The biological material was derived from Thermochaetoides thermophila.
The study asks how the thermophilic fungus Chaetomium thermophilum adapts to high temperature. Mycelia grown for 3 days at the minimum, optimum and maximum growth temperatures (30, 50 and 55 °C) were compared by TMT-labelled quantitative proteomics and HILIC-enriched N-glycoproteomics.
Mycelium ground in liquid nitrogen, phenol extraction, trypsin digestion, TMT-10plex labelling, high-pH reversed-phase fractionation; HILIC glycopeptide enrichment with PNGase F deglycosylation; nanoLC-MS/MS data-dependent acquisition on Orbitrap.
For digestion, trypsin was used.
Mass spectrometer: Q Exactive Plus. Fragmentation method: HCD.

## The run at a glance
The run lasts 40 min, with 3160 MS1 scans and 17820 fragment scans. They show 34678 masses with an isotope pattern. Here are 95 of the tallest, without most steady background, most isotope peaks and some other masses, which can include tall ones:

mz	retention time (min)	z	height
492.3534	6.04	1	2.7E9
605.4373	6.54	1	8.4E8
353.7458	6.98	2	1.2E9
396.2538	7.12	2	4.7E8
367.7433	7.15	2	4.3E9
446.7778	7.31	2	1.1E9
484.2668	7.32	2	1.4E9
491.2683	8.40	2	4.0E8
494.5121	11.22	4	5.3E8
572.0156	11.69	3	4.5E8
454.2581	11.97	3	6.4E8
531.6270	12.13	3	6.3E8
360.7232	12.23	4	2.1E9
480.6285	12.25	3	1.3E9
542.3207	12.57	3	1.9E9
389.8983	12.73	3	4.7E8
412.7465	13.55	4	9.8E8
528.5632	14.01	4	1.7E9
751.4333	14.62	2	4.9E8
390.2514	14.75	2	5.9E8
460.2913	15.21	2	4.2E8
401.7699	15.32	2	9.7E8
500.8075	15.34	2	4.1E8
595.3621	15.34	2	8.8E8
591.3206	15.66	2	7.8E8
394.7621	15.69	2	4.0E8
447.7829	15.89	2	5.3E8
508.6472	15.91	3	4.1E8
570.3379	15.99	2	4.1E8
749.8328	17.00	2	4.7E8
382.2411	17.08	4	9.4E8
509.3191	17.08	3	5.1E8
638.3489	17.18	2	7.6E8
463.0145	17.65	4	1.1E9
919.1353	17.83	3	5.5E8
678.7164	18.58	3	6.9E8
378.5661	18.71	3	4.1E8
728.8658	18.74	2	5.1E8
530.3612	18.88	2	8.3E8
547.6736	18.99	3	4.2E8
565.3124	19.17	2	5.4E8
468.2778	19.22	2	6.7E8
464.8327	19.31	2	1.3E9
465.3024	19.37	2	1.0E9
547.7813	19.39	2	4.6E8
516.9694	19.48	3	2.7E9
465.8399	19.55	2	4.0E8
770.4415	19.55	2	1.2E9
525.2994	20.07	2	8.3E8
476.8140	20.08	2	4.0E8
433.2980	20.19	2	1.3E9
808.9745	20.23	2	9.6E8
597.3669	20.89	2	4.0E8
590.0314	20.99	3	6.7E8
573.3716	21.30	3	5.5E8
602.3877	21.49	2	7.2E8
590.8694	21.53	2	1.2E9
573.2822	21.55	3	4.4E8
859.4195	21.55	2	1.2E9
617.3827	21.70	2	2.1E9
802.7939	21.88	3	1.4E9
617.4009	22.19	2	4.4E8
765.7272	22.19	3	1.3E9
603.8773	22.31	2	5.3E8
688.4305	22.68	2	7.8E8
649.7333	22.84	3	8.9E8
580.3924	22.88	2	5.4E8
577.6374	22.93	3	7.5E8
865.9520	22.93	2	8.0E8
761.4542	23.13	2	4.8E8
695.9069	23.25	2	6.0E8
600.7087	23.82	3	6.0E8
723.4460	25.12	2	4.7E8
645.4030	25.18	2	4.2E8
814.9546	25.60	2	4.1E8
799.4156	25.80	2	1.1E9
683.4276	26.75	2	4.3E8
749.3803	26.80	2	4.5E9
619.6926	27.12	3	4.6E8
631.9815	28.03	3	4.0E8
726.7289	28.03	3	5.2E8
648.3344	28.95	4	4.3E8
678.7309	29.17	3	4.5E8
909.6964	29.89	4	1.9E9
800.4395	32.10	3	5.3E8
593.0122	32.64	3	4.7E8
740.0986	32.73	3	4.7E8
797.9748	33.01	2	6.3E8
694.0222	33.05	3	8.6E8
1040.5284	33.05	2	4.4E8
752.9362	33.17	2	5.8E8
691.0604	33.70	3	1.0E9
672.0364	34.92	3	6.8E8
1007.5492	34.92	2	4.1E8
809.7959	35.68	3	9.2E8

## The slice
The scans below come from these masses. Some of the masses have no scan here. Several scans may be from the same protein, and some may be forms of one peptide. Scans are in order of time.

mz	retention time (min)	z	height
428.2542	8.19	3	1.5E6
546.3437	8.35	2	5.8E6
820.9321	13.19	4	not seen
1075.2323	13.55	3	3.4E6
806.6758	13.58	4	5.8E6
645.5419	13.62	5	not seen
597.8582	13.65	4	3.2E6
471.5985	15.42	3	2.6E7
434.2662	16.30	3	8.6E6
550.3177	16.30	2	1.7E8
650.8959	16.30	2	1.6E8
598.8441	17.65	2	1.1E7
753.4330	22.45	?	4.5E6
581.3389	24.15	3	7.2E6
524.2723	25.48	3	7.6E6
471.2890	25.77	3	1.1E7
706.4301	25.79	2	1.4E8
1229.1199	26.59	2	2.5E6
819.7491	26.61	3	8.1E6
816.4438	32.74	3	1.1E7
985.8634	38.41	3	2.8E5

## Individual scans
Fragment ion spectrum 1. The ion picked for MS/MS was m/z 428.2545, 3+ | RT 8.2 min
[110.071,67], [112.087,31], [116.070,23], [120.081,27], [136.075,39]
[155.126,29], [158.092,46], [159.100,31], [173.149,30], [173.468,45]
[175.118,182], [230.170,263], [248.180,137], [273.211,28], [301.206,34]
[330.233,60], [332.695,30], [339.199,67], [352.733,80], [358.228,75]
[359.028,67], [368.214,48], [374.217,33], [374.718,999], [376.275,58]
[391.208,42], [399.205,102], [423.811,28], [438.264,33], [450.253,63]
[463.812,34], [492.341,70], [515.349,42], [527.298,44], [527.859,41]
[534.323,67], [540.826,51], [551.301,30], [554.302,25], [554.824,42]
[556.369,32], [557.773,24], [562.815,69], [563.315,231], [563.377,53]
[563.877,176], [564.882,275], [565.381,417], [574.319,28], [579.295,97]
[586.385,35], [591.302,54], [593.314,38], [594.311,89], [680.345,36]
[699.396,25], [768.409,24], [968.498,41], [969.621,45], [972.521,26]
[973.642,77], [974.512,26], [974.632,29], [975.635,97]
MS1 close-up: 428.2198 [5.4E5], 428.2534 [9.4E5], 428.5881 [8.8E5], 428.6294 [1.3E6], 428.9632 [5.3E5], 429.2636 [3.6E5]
Explained peaks: 230.170 -> whole tag, 175.118 -> y1, 579.295 -> b3, 352.733 -> y4^2, 450.253 -> b2, 158.092 -> y1-17, 554.824 -> b6^2, 515.349 -> y2-17, 136.075 -> Imm-Y, 680.345 -> b4, 586.385 -> y3-17, 112.087 -> Imm-R-17, 551.301 -> a3
Possible sequences:
1. (tmt)-GYETAK(tmt)R, 40%
Protein: Small glutamine-rich tetratricopeptide repeat-containing protein 2-like protein (CTHT_0031300, G0S4K2, Chaetomium thermophilum), if the peptide is right

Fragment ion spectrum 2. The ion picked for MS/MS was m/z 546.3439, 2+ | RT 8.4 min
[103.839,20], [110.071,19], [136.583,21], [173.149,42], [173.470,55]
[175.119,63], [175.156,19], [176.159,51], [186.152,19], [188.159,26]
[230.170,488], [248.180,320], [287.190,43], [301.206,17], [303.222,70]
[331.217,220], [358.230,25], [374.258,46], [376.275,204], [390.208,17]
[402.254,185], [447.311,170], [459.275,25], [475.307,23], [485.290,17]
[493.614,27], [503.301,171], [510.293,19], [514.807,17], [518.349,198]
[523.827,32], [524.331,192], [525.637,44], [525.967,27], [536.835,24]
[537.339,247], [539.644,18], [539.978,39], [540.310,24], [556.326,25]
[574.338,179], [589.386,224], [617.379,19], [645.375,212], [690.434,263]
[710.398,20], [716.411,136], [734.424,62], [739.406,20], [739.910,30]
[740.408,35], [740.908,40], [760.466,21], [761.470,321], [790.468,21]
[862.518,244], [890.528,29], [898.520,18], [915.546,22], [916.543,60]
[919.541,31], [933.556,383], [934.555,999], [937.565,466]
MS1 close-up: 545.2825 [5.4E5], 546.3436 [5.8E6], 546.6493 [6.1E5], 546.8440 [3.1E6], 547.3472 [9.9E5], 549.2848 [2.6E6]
Explained peaks: 230.170 -> whole tag, 761.470 -> y6, 690.434 -> y5, 537.339 -> p-18^2, 589.386 -> y4, 331.217 -> b1, 645.375 -> b5, 376.275 -> y1, 518.349 -> y3, 402.254 -> b2, 574.338 -> b4, 503.301 -> b3, 447.311 -> y2, 716.411 -> b6, 303.222 -> a1, 374.258 -> a2, 556.326 -> b4-18, 475.307 -> a3, 617.379 -> a5, 485.290 -> b3-18
Possible sequences:
1. (tmt)-TATAAAK(tmt), 99%
Protein: Small glutamine-rich tetratricopeptide repeat-containing protein 2-like protein (CTHT_0031300, G0S4K2, Chaetomium thermophilum)

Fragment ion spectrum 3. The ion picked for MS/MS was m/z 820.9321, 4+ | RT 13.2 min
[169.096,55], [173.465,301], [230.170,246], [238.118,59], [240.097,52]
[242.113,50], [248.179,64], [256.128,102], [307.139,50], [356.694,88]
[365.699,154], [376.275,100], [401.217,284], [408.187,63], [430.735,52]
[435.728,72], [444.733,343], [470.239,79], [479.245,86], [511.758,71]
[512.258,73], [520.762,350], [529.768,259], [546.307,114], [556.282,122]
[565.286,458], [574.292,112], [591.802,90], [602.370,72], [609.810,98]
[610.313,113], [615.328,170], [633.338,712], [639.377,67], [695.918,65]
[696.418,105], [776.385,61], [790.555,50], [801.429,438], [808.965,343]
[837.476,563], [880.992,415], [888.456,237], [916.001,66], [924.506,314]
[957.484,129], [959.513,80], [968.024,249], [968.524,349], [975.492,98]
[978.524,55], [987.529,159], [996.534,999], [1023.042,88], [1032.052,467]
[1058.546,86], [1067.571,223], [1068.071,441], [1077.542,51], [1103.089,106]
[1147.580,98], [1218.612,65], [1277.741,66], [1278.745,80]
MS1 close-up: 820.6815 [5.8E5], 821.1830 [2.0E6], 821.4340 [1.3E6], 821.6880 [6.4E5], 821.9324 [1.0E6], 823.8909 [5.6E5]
Explained peaks: 996.534 -> y14^2, 633.338 -> b5, 837.476 -> y10^2, 1032.052 -> y15^2, 1068.071 -> y16^2 M+1, 801.429 -> b7, 880.992 -> y11^2, 968.524 -> y13^2 M+1, 808.965 -> y9^2, 924.506 -> y12^2, 968.024 -> y13^2, 230.170 -> whole tag, 888.456 -> b8, 1067.571 -> y16^2, 615.328 -> b5-18, 987.529 -> y14-18^2, 957.484 -> b9-18, 546.307 -> b4, 1103.089 -> y17^2, 696.418 -> y7^2 M+1, 256.128 -> int. SPA, 376.275 -> y1, 1147.580 -> b11, 975.492 -> b9, 1023.042 -> y15-18^2, 959.513 -> y13-17^2, 1278.745 -> y6 M+1, 639.377 -> y6^2, 1277.741 -> y6, 916.001 -> y12-17^2, 695.918 -> y7^2, 1218.612 -> b12, 238.118 -> int. SPA-18, 169.096 -> int. PA, 242.113 -> int. SGP
Possible sequences:
1. (tmt)-ASASSPASSTAAAGSSSGPELTE(cam)EQK(tmt)K(tmt), 35%
2. (tmt)-ASASSPASSTAAAGSSSGPELTEE(cam)QK(tmt)K(tmt), 35%
Localization is not certain.
Protein: Small glutamine-rich tetratricopeptide repeat-containing protein 2-like protein (CTHT_0031300, G0S4K2, Chaetomium thermophilum), if the peptide is right

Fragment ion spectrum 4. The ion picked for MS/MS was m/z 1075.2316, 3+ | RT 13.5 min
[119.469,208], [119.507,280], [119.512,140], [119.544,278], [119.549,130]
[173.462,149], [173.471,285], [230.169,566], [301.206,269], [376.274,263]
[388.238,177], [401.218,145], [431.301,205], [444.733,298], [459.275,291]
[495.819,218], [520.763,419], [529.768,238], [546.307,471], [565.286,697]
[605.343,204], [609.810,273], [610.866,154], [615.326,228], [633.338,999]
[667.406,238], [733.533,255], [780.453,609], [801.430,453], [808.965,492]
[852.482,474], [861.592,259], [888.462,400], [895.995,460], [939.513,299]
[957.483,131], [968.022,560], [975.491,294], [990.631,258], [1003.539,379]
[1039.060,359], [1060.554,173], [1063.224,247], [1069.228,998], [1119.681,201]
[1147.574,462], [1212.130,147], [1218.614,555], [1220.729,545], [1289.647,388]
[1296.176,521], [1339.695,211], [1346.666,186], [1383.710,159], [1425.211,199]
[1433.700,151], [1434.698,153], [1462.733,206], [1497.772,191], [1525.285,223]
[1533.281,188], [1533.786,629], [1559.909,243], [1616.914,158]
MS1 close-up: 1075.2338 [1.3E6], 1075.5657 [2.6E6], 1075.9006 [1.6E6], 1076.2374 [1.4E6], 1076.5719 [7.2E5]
Explained peaks: 633.338 -> b5, 1069.228 -> p-18^3, 780.453 -> y9^2, 230.169 -> whole tag, 968.022 -> y14^2, 1218.614 -> b12, 1220.729 -> y6, 1296.176 -> y22^2, 808.965 -> y10^2, 852.482 -> y11^2, 546.307 -> b4, 1147.574 -> b11, 895.995 -> y12^2, 801.430 -> b7, 888.462 -> b8, 1289.647 -> b13, 1003.539 -> y15^2, 1039.060 -> y16^2, 939.513 -> y13^2, 975.491 -> b9, 459.275 -> b3, 301.206 -> b1, 376.274 -> y1, 861.592 -> y3, 990.631 -> y4, 733.533 -> y2, 1559.909 -> y9, 667.406 -> y7^2, 615.326 -> b5-18, 495.819 -> y4^2, 1339.695 -> y23^2, 431.301 -> y3^2, 605.343 -> a5, 1119.681 -> y5, 1346.666 -> b14, 388.238 -> b2, 1616.914 -> y10, 610.866 -> y6^2, 1434.698 -> b15 M+1, 1433.700 -> b15, 1212.130 -> y20^2, 957.483 -> b9-18
Possible sequences:
1. (tmt)-ASASSPASSTAAAGSSSGPELTEEQK(tmt)K(tmt), 99%
Protein: Small glutamine-rich tetratricopeptide repeat-containing protein 2-like protein (CTHT_0031300, G0S4K2, Chaetomium thermophilum)

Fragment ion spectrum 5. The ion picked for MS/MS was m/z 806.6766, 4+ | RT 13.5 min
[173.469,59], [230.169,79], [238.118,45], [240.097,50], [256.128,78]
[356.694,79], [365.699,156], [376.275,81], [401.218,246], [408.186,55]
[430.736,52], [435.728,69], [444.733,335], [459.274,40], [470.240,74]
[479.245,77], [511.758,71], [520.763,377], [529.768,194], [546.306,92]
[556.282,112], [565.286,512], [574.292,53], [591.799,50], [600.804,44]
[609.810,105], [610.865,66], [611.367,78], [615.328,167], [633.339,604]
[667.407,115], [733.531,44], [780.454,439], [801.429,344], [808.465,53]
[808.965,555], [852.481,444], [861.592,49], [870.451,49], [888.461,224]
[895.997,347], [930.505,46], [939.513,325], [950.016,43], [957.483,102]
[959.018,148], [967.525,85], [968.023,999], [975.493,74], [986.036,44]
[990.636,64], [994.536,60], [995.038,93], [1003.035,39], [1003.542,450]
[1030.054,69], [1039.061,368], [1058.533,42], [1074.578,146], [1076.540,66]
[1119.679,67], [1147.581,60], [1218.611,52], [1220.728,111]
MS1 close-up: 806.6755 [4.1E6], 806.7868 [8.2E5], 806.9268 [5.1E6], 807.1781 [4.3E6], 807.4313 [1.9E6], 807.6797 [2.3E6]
Same neutral mass as scan 4, at another charge and at about the same time. Shared peaks include scan 4's y9^2, y10^2, y11^2, y12^2, y13^2, y14^2, y15^2 and y16^2.
Explained peaks: 968.023 -> y14^2, 633.339 -> b5, 808.965 -> y10^2, 1003.542 -> y15^2, 852.481 -> y11^2, 780.454 -> y9^2, 1039.061 -> y16^2, 895.997 -> y12^2, 801.429 -> b7, 939.513 -> y13^2, 888.461 -> b8, 615.328 -> b5-18, 959.018 -> y14-18^2, 1074.578 -> y17^2, 667.407 -> y7^2, 1220.728 -> y6, 957.483 -> b9-18, 995.038 -> y15-17^2, 546.306 -> b4, 376.275 -> y1, 230.169 -> whole tag, 256.128 -> int. SPA, 611.367 -> y6^2 M+1, 975.493 -> b9, 1030.054 -> y16-18^2, 1119.679 -> y5, 1076.540 -> b10, 610.865 -> y6^2, 990.636 -> y4, 1147.581 -> b11, 994.536 -> y15-18^2, 1218.611 -> b12, 870.451 -> b8-18, 861.592 -> y3, 930.505 -> y13-18^2, 238.118 -> int. SPA-18, 733.531 -> y2, 1058.533 -> b10-18, 459.274 -> b3
Possible sequences:
1. (tmt)-ASASSPASSTAAAGSSSGPELTEEQK(tmt)K(tmt), 99%
Protein: Small glutamine-rich tetratricopeptide repeat-containing protein 2-like protein (CTHT_0031300, G0S4K2, Chaetomium thermophilum)

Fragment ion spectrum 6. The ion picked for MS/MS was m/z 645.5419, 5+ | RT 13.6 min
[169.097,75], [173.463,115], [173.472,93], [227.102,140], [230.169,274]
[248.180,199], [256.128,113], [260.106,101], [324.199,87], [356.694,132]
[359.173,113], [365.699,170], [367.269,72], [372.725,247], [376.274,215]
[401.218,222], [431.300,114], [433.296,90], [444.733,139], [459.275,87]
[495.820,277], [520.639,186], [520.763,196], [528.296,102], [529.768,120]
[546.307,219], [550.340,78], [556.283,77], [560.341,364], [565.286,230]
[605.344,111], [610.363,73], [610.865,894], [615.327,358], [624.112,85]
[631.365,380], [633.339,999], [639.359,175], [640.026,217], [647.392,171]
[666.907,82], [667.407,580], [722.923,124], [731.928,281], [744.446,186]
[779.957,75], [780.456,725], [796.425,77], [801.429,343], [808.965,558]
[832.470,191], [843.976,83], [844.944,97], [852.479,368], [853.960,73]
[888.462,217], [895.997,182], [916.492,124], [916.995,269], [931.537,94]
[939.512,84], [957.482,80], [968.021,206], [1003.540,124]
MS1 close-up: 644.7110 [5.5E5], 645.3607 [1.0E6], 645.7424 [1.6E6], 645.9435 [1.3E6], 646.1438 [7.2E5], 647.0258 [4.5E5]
Same neutral mass as scan 4, in a different charge state and at about the same time. The peaks in common include scan 4's y7^2, y9^2, y10^2, y11^2, y12^2, y13^2, y14^2 and y15^2.
Explained peaks: 633.339 -> b5, 610.865 -> y6^2, 780.456 -> y9^2, 667.407 -> y7^2, 808.965 -> y10^2, 852.479 -> y11^2, 560.341 -> y5^2, 615.327 -> b5-18, 801.429 -> b7, 731.928 -> y8^2, 495.820 -> y4^2, 230.169 -> whole tag, 546.307 -> b4, 888.462 -> b8, 376.274 -> y1, 968.021 -> y14^2, 520.639 -> y9^3, 895.997 -> y12^2, 227.102 -> int. PE, 722.923 -> y8-18^2, 1003.540 -> y15^2, 431.300 -> y3^2, 256.128 -> int. SPA, 605.344 -> a5, 528.296 -> b4-18, 459.275 -> b3, 939.512 -> y13^2, 957.482 -> b9-18, 169.097 -> int. PA, 367.269 -> y2^2
Possible sequences:
1. (tmt)-ASASSPASSTAAAGSSSGPELTEEQK(tmt)K(tmt), 99%
Protein: Small glutamine-rich tetratricopeptide repeat-containing protein 2-like protein (CTHT_0031300, G0S4K2, Chaetomium thermophilum)

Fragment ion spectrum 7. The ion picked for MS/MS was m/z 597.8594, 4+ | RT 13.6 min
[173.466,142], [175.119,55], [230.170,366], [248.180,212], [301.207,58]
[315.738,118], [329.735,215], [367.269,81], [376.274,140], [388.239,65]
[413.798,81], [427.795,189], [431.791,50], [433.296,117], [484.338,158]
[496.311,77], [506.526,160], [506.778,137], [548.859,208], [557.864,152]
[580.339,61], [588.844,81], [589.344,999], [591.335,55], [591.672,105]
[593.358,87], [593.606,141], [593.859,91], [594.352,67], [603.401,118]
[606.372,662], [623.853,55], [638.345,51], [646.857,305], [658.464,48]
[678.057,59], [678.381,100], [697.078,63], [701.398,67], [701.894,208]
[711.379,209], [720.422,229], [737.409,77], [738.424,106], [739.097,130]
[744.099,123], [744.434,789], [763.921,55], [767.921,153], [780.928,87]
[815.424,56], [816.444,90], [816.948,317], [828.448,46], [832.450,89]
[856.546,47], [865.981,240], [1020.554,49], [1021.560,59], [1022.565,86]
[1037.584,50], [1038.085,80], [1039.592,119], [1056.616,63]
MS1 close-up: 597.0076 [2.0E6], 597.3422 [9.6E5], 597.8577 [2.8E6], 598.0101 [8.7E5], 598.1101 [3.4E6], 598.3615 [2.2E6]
Explained peaks: 589.344 -> y6^2, 606.372 -> b7^2, 230.170 -> whole tag, 646.857 -> y7^2, 865.981 -> y11^2, 329.735 -> b2^2, 711.379 -> y8^2, 548.859 -> b6^2, 427.795 -> b4^2, 484.338 -> b5^2, 767.921 -> y9^2, 593.606 -> p-17^4, 376.274 -> y1, 593.859 -> p-17^4 M+1, 593.358 -> p-18^4, 367.269 -> y2^2, 496.311 -> y4^2, 580.339 -> y6-18^2, 301.207 -> b1, 763.921 -> b10^2, 638.345 -> y7-17^2, 431.791 -> y3^2, 658.464 -> b2, 828.448 -> b11^2
Possible sequences:
1. (tmt)-AK(tmt)PVLEN(deam)GEEEK(tmt)K(tmt), 99%
Protein: Putative RNA-binding protein (CTHT_0013570, G0S1H0, Chaetomium thermophilum)

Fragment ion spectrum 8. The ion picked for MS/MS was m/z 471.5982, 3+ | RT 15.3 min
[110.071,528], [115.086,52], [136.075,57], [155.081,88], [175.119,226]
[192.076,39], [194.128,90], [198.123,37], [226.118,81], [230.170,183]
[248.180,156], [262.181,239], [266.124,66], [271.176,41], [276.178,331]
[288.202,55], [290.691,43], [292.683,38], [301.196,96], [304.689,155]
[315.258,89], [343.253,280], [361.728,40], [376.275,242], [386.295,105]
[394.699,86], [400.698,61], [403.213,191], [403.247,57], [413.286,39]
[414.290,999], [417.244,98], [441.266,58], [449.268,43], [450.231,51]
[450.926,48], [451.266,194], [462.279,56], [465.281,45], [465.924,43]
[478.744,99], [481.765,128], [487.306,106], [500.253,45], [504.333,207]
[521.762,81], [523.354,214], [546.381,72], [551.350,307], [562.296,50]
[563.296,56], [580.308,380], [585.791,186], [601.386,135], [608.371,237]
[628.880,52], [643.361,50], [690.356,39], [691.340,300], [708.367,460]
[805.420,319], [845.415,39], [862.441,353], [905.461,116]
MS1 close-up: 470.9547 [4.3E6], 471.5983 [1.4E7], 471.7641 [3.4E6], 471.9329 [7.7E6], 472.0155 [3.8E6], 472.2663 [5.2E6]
Explained peaks: 414.290 -> b2, 110.071 -> Imm-H, 708.367 -> y5, 580.308 -> y4, 862.441 -> y7, 276.178 -> b3^2, 805.420 -> y6, 551.350 -> b3, 691.340 -> y5-17, 343.253 -> b1, 608.371 -> b4, 175.119 -> y1, 523.354 -> a3, 451.266 -> y3, 403.213 -> y6^2, 230.170 -> whole tag, 304.689 -> b4^2, 481.765 -> b7^2, 386.295 -> a2, 417.244 -> b6^2, 315.258 -> a1, 155.081 -> int. GP, 394.699 -> y6-17^2, 226.118 -> int. PQ, 266.124 -> int. AHG, 136.075 -> Imm-Y, 563.296 -> b8^2, 288.202 -> y2, 562.296 -> y4-18, 500.253 -> y8^2, 465.924 -> p-17^3, 271.176 -> y2-17, 690.356 -> y5-18, 845.415 -> y7-17, 198.123 -> int. PQ-28
Possible sequences:
1. (tmt)-LAHGPQEYLR, 99%
Protein: O-methyltransferase C-terminal domain-containing protein (CTHT_0014040, G0S1L6, Chaetomium thermophilum)

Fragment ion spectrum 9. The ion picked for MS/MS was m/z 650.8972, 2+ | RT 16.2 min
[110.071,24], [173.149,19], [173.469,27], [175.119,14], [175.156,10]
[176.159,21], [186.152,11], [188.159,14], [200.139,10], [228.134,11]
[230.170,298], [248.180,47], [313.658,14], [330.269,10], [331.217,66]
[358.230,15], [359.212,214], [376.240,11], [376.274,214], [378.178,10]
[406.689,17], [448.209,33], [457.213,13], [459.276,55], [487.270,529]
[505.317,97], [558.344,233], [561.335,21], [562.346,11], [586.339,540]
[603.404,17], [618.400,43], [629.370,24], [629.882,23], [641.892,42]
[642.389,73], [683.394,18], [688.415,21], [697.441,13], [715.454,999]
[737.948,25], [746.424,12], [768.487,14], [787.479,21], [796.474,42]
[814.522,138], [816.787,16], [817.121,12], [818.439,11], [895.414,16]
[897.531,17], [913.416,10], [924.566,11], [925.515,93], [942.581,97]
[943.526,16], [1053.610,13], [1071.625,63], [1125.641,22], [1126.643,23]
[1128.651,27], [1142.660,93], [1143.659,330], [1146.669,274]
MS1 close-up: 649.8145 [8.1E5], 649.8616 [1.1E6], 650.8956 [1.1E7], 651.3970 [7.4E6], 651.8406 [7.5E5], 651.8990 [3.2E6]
Explained peaks: 715.454 -> y4, 586.339 -> b3, 487.270 -> b2, 230.170 -> whole tag, 558.344 -> a3, 376.274 -> y1, 359.212 -> b1, 814.522 -> y5, 505.317 -> y2, 942.581 -> y6, 925.515 -> b6, 331.217 -> a1, 459.276 -> a2, 618.400 -> y3, 641.892 -> p-18^2, 796.474 -> b5, 683.394 -> b4, 358.230 -> y4^2, 697.441 -> y4-18, 228.134 -> int. QV, 924.566 -> y6-18, 200.139 -> int. QV-28
Possible sequences:
1. (tmt)-EQVPLEK(tmt), 99%
Protein: isopentenyl-diphosphate Delta-isomerase (CTHT_0033420, G0S5S2, Chaetomium thermophilum)

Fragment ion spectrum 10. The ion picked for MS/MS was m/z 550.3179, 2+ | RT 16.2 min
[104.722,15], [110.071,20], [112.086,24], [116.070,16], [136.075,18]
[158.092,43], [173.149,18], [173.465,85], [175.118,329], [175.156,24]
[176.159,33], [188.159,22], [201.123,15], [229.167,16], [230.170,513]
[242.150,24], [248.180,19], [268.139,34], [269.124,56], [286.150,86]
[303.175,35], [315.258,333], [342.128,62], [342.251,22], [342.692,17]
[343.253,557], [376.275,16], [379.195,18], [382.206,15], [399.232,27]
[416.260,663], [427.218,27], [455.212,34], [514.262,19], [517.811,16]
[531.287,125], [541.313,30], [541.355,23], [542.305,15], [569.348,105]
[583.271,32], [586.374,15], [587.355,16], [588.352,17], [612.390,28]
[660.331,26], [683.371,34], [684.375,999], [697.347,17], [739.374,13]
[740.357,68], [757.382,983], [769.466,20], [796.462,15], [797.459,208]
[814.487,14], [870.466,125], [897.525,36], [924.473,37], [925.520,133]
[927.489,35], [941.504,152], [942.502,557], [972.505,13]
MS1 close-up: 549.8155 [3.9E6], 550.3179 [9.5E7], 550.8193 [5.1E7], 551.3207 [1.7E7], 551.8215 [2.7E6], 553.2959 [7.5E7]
Explained peaks: 684.375 -> b4, 757.382 -> y6, 416.260 -> y3, 343.253 -> b1, 230.170 -> whole tag, 315.258 -> a1, 175.118 -> y1, 797.459 -> b5, 925.520 -> b6, 531.287 -> y4, 569.348 -> b3, 286.150 -> y2-17, 740.357 -> y6-17, 342.128 -> int. PED, 158.092 -> y1-17, 897.525 -> a6, 303.175 -> y2, 455.212 -> int. PEDI, 583.271 -> int. PEDIQ, 541.313 -> p-18^2, 399.232 -> y3-17, 660.331 -> y5, 242.150 -> int. IQ, 112.086 -> Imm-R-17, 541.355 -> a3, 769.466 -> a5, 514.262 -> y4-17, 379.195 -> y6^2, 739.374 -> y6-18
Possible sequences:
1. (tmt)-LPEDIQR, 99%
Protein: O-methyltransferase C-terminal domain-containing protein (CTHT_0014040, G0S1L6, Chaetomium thermophilum)

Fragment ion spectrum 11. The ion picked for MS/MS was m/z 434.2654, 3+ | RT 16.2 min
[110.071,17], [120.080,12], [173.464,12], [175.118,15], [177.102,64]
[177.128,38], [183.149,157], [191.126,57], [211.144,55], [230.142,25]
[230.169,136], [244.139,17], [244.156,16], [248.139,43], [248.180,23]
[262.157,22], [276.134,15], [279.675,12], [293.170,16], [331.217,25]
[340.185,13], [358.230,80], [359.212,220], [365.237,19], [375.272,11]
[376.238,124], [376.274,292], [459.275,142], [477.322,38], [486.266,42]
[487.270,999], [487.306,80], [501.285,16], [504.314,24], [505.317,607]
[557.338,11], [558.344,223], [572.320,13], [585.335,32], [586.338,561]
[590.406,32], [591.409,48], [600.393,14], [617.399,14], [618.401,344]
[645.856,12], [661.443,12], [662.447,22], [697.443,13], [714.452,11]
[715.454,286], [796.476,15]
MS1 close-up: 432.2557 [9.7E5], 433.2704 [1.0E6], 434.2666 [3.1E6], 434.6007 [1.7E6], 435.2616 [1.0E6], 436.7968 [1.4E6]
Same neutral mass as scan 9, in a different charge state and at about the same time. Shared peaks include scan 9's b2, b3, b5, y1, y2, y3, y4 and y4^2.
Explained peaks: 487.270 -> b2, 505.317 -> y2, 586.338 -> b3, 618.401 -> y3, 376.274 -> y1, 715.454 -> y4, 558.344 -> a3, 359.212 -> b1, 183.149 -> int. PL-28, 459.275 -> a2, 230.169 -> whole tag, 487.306 -> y2-18, 358.230 -> y4^2, 211.144 -> int. PL, 331.217 -> a1, 244.156 -> y2-18^2, 796.476 -> b5, 600.393 -> y3-18, 340.185 -> int. PLE, 697.443 -> y4-18
Possible sequences:
1. (tmt)-EQVPLEK(tmt), 99%
Protein: isopentenyl-diphosphate Delta-isomerase (CTHT_0033420, G0S5S2, Chaetomium thermophilum)

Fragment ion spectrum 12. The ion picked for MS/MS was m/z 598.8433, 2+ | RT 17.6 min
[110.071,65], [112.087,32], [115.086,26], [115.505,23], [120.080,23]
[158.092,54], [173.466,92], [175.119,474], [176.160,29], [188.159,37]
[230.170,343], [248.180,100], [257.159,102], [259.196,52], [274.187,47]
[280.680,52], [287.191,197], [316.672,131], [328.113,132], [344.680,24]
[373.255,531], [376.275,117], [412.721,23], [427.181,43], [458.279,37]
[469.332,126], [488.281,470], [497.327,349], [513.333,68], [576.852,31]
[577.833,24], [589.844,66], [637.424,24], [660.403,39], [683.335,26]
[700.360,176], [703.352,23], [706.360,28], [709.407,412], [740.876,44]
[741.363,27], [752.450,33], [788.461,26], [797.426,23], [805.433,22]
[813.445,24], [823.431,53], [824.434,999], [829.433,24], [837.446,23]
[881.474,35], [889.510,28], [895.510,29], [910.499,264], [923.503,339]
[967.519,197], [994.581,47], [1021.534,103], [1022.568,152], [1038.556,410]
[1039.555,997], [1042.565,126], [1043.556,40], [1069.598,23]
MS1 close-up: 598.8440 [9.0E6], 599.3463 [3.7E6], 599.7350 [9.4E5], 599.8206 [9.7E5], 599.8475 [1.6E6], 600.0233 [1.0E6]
Explained peaks: 824.434 -> b6, 373.255 -> y3, 175.119 -> y1, 488.281 -> y4, 709.407 -> b5, 497.327 -> b3, 230.170 -> whole tag, 923.503 -> b7, 910.499 -> y8, 287.191 -> b1, 700.360 -> y6, 1022.568 -> b8, 328.113 -> int. PDD, 469.332 -> a3, 257.159 -> y2-17, 589.844 -> p-18^2, 158.092 -> y1-17, 259.196 -> a1, 274.187 -> y2, 994.581 -> a8, 427.181 -> int. PDDV, 112.087 -> Imm-R-17, 895.510 -> a7, 683.335 -> y6-17, 813.445 -> y7
Possible sequences:
1. (tmt)-GPLPDDVVR, 99%
Protein: NADP-dependent oxidoreductase domain-containing protein (CTHT_0042070, G0SAF3, Chaetomium thermophilum)

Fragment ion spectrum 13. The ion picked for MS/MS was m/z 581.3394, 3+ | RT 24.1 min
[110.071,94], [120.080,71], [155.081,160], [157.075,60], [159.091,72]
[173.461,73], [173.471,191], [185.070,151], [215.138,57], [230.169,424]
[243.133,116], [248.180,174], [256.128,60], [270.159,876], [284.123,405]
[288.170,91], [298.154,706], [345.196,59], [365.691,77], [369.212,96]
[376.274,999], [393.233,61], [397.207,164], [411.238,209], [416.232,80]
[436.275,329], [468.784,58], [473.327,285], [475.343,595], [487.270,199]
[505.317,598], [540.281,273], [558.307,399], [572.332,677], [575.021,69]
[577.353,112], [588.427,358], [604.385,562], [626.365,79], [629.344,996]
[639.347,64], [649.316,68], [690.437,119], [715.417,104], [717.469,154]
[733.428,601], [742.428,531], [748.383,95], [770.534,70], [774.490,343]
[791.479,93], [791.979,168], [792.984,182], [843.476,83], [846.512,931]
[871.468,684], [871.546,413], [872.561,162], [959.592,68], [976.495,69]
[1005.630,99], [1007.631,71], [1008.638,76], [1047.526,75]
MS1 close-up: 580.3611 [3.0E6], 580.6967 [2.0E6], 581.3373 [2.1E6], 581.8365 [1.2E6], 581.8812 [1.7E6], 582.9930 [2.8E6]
Explained peaks: 376.274 -> y1, 629.344 -> b5, 871.468 -> b7, 475.343 -> y2, 742.428 -> b6, 230.169 -> whole tag, 871.546 -> y6, 284.123 -> int. EPG, 558.307 -> b4, 588.427 -> y3, 774.490 -> y5, 436.275 -> y6^2, 487.270 -> b3, 397.207 -> int. LEPG, 717.469 -> y4, 843.476 -> a7, 416.232 -> b2, 345.196 -> b1
Possible sequences:
1. (tmt)-DAAAALEPGELVK(tmt), 99%
Protein: Uncharacterized protein (CTHT_0007230, G0RYM6, Chaetomium thermophilum)

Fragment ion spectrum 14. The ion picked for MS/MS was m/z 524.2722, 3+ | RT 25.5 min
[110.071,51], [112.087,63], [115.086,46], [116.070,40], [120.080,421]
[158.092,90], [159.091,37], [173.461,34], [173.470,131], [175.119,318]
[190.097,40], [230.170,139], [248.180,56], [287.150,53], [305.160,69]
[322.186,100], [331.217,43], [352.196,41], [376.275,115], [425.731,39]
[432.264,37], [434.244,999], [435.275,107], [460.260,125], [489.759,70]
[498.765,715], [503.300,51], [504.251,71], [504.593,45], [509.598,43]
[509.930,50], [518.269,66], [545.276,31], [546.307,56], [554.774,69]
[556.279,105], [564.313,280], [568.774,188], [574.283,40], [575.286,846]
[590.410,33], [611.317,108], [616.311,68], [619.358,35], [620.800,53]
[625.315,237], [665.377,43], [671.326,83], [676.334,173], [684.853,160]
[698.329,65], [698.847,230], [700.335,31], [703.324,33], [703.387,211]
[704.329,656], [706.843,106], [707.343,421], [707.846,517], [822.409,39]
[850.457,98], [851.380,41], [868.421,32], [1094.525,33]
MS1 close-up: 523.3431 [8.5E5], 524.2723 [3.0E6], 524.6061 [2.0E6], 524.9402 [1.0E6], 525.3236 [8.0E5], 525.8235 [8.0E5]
Explained peaks: 434.244 -> y6^2, 575.286 -> b3, 498.765 -> y7^2, 704.329 -> b4, 120.080 -> Imm-F, 175.119 -> y1, 564.313 -> y4, 625.315 -> b8^2, 698.847 -> b9^2, 703.387 -> y5-17, 568.774 -> b7^2, 676.334 -> a4, 230.170 -> whole tag, 460.260 -> b2, 435.275 -> y3, 556.279 -> y8^2, 322.186 -> y2, 850.457 -> y6-17, 158.092 -> y1-17, 504.251 -> b6^2, 489.759 -> y7-18^2, 305.160 -> y2-17, 616.311 -> b8-18^2, 518.269 -> p-18^3, 112.087 -> Imm-R-17, 546.307 -> y4-18, 620.800 -> y9^2, 331.217 -> b1, 352.196 -> y5-17^2, 425.731 -> y6-17^2, 432.264 -> a2, 1094.525 -> y8-17
Possible sequences:
1. (tmt)-TEDEFRELFR, 99%
Protein: O-methyltransferase C-terminal domain-containing protein (CTHT_0014040, G0S1L6, Chaetomium thermophilum)

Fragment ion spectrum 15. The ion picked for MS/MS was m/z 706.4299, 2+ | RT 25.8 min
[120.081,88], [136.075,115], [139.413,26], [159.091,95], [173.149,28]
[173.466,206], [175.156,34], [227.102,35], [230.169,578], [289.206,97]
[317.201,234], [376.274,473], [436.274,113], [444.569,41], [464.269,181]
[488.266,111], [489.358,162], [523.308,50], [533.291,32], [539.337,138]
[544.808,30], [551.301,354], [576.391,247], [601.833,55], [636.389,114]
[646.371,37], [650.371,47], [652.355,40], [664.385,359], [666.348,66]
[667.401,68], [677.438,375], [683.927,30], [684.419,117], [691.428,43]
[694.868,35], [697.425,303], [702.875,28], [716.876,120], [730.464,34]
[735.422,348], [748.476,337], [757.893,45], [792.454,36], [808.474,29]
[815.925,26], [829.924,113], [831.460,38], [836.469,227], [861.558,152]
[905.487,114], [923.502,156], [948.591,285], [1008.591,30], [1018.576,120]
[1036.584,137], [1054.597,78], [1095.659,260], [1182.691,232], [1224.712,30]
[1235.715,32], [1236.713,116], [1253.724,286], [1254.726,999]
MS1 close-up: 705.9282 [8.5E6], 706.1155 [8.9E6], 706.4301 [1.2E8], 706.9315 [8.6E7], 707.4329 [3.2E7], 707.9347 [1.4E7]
Explained peaks: 230.169 -> whole tag, 376.274 -> y1, 677.438 -> y4, 664.385 -> b4, 551.301 -> b3, 735.422 -> b5, 748.476 -> y5, 697.425 -> p-18^2, 948.591 -> y7, 1095.659 -> y8, 576.391 -> y3, 317.201 -> b1, 836.469 -> b6, 464.269 -> b2, 489.358 -> y2, 923.502 -> b7, 861.558 -> y6, 1036.584 -> b8, 1018.576 -> b8-18, 636.389 -> a4, 905.487 -> b7-18, 436.274 -> a2, 289.206 -> a1, 120.081 -> Imm-F, 523.308 -> a3, 646.371 -> b4-18, 730.464 -> y5-18, 533.291 -> b3-18, 1008.591 -> a8, 808.474 -> a6
Possible sequences:
1. (tmt)-SFSLATSLK(tmt), 99%
Protein: O-methyltransferase C-terminal domain-containing protein (CTHT_0014040, G0S1L6, Chaetomium thermophilum)

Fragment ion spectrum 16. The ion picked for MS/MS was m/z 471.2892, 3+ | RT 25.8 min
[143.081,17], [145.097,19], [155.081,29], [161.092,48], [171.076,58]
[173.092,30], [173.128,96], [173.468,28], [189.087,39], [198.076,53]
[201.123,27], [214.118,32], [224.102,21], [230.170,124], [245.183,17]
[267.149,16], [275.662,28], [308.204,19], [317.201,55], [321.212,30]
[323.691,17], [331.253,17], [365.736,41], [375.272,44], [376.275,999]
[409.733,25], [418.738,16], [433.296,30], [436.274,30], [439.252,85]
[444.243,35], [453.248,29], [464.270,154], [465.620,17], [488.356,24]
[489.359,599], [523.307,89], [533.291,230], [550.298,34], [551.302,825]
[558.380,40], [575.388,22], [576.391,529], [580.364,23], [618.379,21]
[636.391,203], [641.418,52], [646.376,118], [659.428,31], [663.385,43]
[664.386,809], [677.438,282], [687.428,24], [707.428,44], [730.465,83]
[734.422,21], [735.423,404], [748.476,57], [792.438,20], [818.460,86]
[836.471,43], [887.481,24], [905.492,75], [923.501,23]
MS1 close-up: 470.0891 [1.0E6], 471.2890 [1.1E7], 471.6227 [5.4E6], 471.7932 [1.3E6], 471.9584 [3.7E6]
The same neutral mass as scan 15, at another charge and at about the same time. Shared peaks include that scan's b5, b6, b7, y1, y2, y3, y4 and y5.
Explained peaks: 376.275 -> y1, 551.302 -> b3, 664.386 -> b4, 489.359 -> y2, 576.391 -> y3, 735.423 -> b5, 677.438 -> y4, 533.291 -> b3-18, 636.391 -> a4, 464.270 -> b2, 230.170 -> whole tag, 646.376 -> b4-18, 173.128 -> int. SL-28, 523.307 -> a3, 818.460 -> b6-18, 730.465 -> y5-18, 905.492 -> b7-18, 171.076 -> int. TS-18, 748.476 -> y5, 317.201 -> b1, 161.092 -> int. TS-28, 707.428 -> a5, 836.471 -> b6, 365.736 -> y5-18^2, 558.380 -> y3-18, 189.087 -> int. TS, 659.428 -> y4-18, 436.274 -> a2, 173.092 -> int. AT, 155.081 -> int. AT-18, 201.123 -> int. SL, 923.501 -> b7, 145.097 -> int. AT-28, 245.183 -> y2^2
Possible sequences:
1. (tmt)-SFSLATSLK(tmt), 99%
Protein: O-methyltransferase C-terminal domain-containing protein (CTHT_0014040, G0S1L6, Chaetomium thermophilum)

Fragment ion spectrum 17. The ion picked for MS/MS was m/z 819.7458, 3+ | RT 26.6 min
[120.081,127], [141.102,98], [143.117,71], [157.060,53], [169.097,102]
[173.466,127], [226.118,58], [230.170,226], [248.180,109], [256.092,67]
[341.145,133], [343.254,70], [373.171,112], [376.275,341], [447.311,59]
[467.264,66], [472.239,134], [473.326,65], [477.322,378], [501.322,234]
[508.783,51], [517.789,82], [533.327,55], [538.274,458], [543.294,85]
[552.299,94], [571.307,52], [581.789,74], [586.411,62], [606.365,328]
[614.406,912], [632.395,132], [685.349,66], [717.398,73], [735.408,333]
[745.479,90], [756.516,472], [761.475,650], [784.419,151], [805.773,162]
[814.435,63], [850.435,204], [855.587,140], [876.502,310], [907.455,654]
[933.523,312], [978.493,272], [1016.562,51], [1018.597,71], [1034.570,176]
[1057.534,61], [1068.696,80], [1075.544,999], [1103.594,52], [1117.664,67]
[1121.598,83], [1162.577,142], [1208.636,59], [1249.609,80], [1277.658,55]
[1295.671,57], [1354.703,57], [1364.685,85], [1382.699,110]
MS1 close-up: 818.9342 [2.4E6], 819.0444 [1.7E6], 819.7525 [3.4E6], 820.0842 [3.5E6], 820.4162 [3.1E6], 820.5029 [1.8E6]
Explained peaks: 1075.544 -> y8, 614.406 -> b4, 907.455 -> y6, 761.475 -> b5, 538.274 -> y8^2, 477.322 -> y2, 376.275 -> y1, 735.408 -> y4, 606.365 -> y3, 933.523 -> b7, 876.502 -> b6, 978.493 -> y7, 501.322 -> b3, 230.170 -> whole tag, 850.435 -> y5, 1034.570 -> b8, 1162.577 -> y9, 341.145 -> int. PAGD, 120.081 -> Imm-F, 1382.699 -> b12, 169.097 -> int. PA, 141.102 -> int. PA-28, 1364.685 -> b12-18, 1121.598 -> b9, 1249.609 -> y10, 581.789 -> y9^2, 717.398 -> y4-18, 343.254 -> b1, 473.326 -> a3, 586.411 -> a4, 1057.534 -> y8-18, 1208.636 -> b10, 226.118 -> int. PAG, 1354.703 -> a12, 1295.671 -> b11, 1277.658 -> b11-18, 1103.594 -> b9-18, 1016.562 -> b8-18
Possible sequences:
1. (tmt)-LSAIFN(deam)GTSSSSPAGDEETK(tmt), 99%
Protein: O-methyltransferase C-terminal domain-containing protein (CTHT_0014040, G0S1L6, Chaetomium thermophilum)

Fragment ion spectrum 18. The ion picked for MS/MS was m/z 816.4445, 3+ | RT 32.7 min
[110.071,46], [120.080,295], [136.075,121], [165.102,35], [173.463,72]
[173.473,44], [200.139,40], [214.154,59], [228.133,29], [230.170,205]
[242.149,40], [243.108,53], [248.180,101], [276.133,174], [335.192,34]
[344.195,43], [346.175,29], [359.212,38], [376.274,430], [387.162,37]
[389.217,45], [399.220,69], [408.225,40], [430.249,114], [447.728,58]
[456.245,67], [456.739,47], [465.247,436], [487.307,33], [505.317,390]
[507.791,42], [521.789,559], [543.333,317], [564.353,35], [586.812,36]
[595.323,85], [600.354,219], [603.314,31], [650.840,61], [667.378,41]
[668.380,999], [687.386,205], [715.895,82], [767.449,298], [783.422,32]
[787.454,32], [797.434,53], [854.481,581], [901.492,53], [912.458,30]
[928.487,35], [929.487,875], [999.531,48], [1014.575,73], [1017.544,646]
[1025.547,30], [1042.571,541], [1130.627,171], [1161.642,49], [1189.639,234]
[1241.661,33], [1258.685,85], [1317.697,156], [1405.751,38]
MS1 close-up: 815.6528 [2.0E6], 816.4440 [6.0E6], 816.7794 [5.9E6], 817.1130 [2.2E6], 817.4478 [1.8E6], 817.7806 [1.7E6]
Explained peaks: 668.380 -> y3, 929.487 -> b7, 1017.544 -> y6, 854.481 -> y5, 1042.571 -> b8, 376.274 -> y1, 505.317 -> y2, 543.333 -> b3, 767.449 -> y4, 120.080 -> Imm-F, 1189.639 -> b9, 600.354 -> b4, 230.170 -> whole tag, 687.386 -> b5, 276.133 -> int. FQ, 1130.627 -> y7, 1317.697 -> b10, 136.075 -> Imm-Y, 430.249 -> b2, 1258.685 -> y8, 1014.575 -> a8, 214.154 -> int. QI-28, 243.108 -> int. QN, 901.492 -> a7, 797.434 -> b6-18, 1161.642 -> a9, 999.531 -> y6-18, 389.217 -> int. LFQ, 242.149 -> int. QI, 200.139 -> int. NL-28, 359.212 -> b1, 1405.751 -> y9, 387.162 -> int. GSQN, 1241.661 -> y8-17, 487.307 -> y2-18, 1025.547 -> b8-17, 912.458 -> b7-17, 228.133 -> int. NL
Possible sequences:
1. (tmt)-EAIGSQNLFQIYSVYEK(tmt), 99%
Protein: Small glutamine-rich tetratricopeptide repeat-containing protein 2-like protein (CTHT_0031300, G0S4K2, Chaetomium thermophilum)

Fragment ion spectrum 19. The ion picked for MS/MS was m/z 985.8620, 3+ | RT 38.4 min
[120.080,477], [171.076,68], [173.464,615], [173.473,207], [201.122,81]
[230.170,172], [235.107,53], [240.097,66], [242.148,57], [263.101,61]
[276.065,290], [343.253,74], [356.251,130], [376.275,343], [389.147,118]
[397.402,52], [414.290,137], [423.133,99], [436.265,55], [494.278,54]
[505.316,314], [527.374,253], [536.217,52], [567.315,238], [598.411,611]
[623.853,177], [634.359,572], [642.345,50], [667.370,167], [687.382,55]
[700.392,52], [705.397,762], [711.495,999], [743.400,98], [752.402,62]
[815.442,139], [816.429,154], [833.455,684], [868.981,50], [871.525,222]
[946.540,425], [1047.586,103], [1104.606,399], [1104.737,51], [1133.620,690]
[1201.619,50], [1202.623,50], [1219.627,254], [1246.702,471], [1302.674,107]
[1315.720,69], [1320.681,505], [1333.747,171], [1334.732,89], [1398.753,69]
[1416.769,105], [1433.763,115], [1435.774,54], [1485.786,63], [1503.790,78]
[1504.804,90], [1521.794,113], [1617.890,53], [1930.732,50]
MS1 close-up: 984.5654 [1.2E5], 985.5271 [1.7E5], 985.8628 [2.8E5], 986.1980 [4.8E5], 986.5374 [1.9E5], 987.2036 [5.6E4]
Explained peaks: 711.495 -> b5, 705.397 -> y4, 1133.620 -> b8, 833.455 -> y5, 598.411 -> b4, 634.359 -> y3, 1320.681 -> y10, 120.080 -> Imm-F, 1246.702 -> b9, 946.540 -> y6, 1104.606 -> y8, 376.275 -> y1, 505.316 -> y2, 276.065 -> int. C(cam)D, 1219.627 -> y9, 527.374 -> b3, 871.525 -> b6, 230.170 -> whole tag, 1333.747 -> b10, 816.429 -> y5-17, 815.442 -> y5-18, 414.290 -> b2, 389.147 -> int. IC(cam)D, 1433.763 -> y11, 1302.674 -> y10-18, 1416.769 -> b11-18, 1047.586 -> y7, 423.133 -> int. C(cam)DF, 201.122 -> int. LS, 343.253 -> b1, 1315.720 -> b10-18, 263.101 -> int. DF, 242.148 -> int. LQ, 687.382 -> y4-18, 235.107 -> int. DF-28, 536.217 -> int. IC(cam)DF, 1201.619 -> y9-18, 1202.623 -> y9-18 M+1
Possible sequences:
1. (tmt)-LALAIC(cam)DFLSTSLTDGTLQAEEK(tmt) via the M+1 peak, 99%
Protein: Small glutamine-rich tetratricopeptide repeat-containing protein 2-like protein (CTHT_0031300, G0S4K2, Chaetomium thermophilum)

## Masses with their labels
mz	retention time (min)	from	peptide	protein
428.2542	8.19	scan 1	(tmt)-GYETAK(tmt)R (only a guess)	Small glutamine-rich tetratricopeptide repeat-containing protein 2-like protein (G0S4K2), if the peptide is right
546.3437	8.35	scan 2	(tmt)-TATAAAK(tmt)	Small glutamine-rich tetratricopeptide repeat-containing protein 2-like protein (G0S4K2)
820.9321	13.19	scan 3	(tmt)-ASASSPASSTAAAGSSSGPELTE(cam)EQK(tmt)K(tmt) (only a guess)	Small glutamine-rich tetratricopeptide repeat-containing protein 2-like protein (G0S4K2), if the peptide is right
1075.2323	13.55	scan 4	(tmt)-ASASSPASSTAAAGSSSGPELTEEQK(tmt)K(tmt)	Small glutamine-rich tetratricopeptide repeat-containing protein 2-like protein (G0S4K2)
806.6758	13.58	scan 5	(tmt)-ASASSPASSTAAAGSSSGPELTEEQK(tmt)K(tmt)	Small glutamine-rich tetratricopeptide repeat-containing protein 2-like protein (G0S4K2)
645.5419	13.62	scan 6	(tmt)-ASASSPASSTAAAGSSSGPELTEEQK(tmt)K(tmt)	Small glutamine-rich tetratricopeptide repeat-containing protein 2-like protein (G0S4K2)
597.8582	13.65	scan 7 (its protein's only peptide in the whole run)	(tmt)-AK(tmt)PVLEN(deam)GEEEK(tmt)K(tmt)	Putative RNA-binding protein (G0S1H0) (rests on one peptide)
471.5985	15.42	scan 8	(tmt)-LAHGPQEYLR	O-methyltransferase C-terminal domain-containing protein (G0S1L6)
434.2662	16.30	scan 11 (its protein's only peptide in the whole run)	(tmt)-EQVPLEK(tmt)	isopentenyl-diphosphate Delta-isomerase (G0S5S2) (rests on one peptide)
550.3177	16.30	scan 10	(tmt)-LPEDIQR	O-methyltransferase C-terminal domain-containing protein (G0S1L6)
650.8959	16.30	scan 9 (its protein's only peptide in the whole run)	(tmt)-EQVPLEK(tmt)	isopentenyl-diphosphate Delta-isomerase (G0S5S2) (rests on one peptide)
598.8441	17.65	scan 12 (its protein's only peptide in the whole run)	(tmt)-GPLPDDVVR	NADP-dependent oxidoreductase domain-containing protein (G0SAF3) (rests on one peptide)
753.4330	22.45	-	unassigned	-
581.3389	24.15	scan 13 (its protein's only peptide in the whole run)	(tmt)-DAAAALEPGELVK(tmt)	Uncharacterized protein (G0RYM6) (rests on one peptide)
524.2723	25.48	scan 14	(tmt)-TEDEFRELFR	O-methyltransferase C-terminal domain-containing protein (G0S1L6)
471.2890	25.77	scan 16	(tmt)-SFSLATSLK(tmt)	O-methyltransferase C-terminal domain-containing protein (G0S1L6)
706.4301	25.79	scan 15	(tmt)-SFSLATSLK(tmt)	O-methyltransferase C-terminal domain-containing protein (G0S1L6)
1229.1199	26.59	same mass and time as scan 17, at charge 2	(tmt)-LSAIFN(deam)GTSSSSPAGDEETK(tmt)	O-methyltransferase C-terminal domain-containing protein (G0S1L6)
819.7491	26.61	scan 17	(tmt)-LSAIFN(deam)GTSSSSPAGDEETK(tmt)	O-methyltransferase C-terminal domain-containing protein (G0S1L6)
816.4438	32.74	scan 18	(tmt)-EAIGSQNLFQIYSVYEK(tmt)	Small glutamine-rich tetratricopeptide repeat-containing protein 2-like protein (G0S4K2)
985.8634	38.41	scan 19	(tmt)-LALAIC(cam)DFLSTSLTDGTLQAEEK(tmt) via the M+1 peak	Small glutamine-rich tetratricopeptide repeat-containing protein 2-like protein (G0S4K2)

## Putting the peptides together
- Scans 2, 4, 5, 6, 18 and 19: 4 peptides of Small glutamine-rich tetratricopeptide repeat-containing protein 2-like protein (CTHT_0031300, G0S4K2, Chaetomium thermophilum). These scans cover residues 9-31, 57-73 and 76-109 of its 356 residues. Scans 1 and 3 may belong here too.
- Scans 8, 10, 14, 15, 16 and 17: 5 peptides of O-methyltransferase C-terminal domain-containing protein (CTHT_0014040, G0S1L6, Chaetomium thermophilum). These scans cover residues 26-45, 51-59, 126-132, 147-156 and 475-484 of its 523 residues.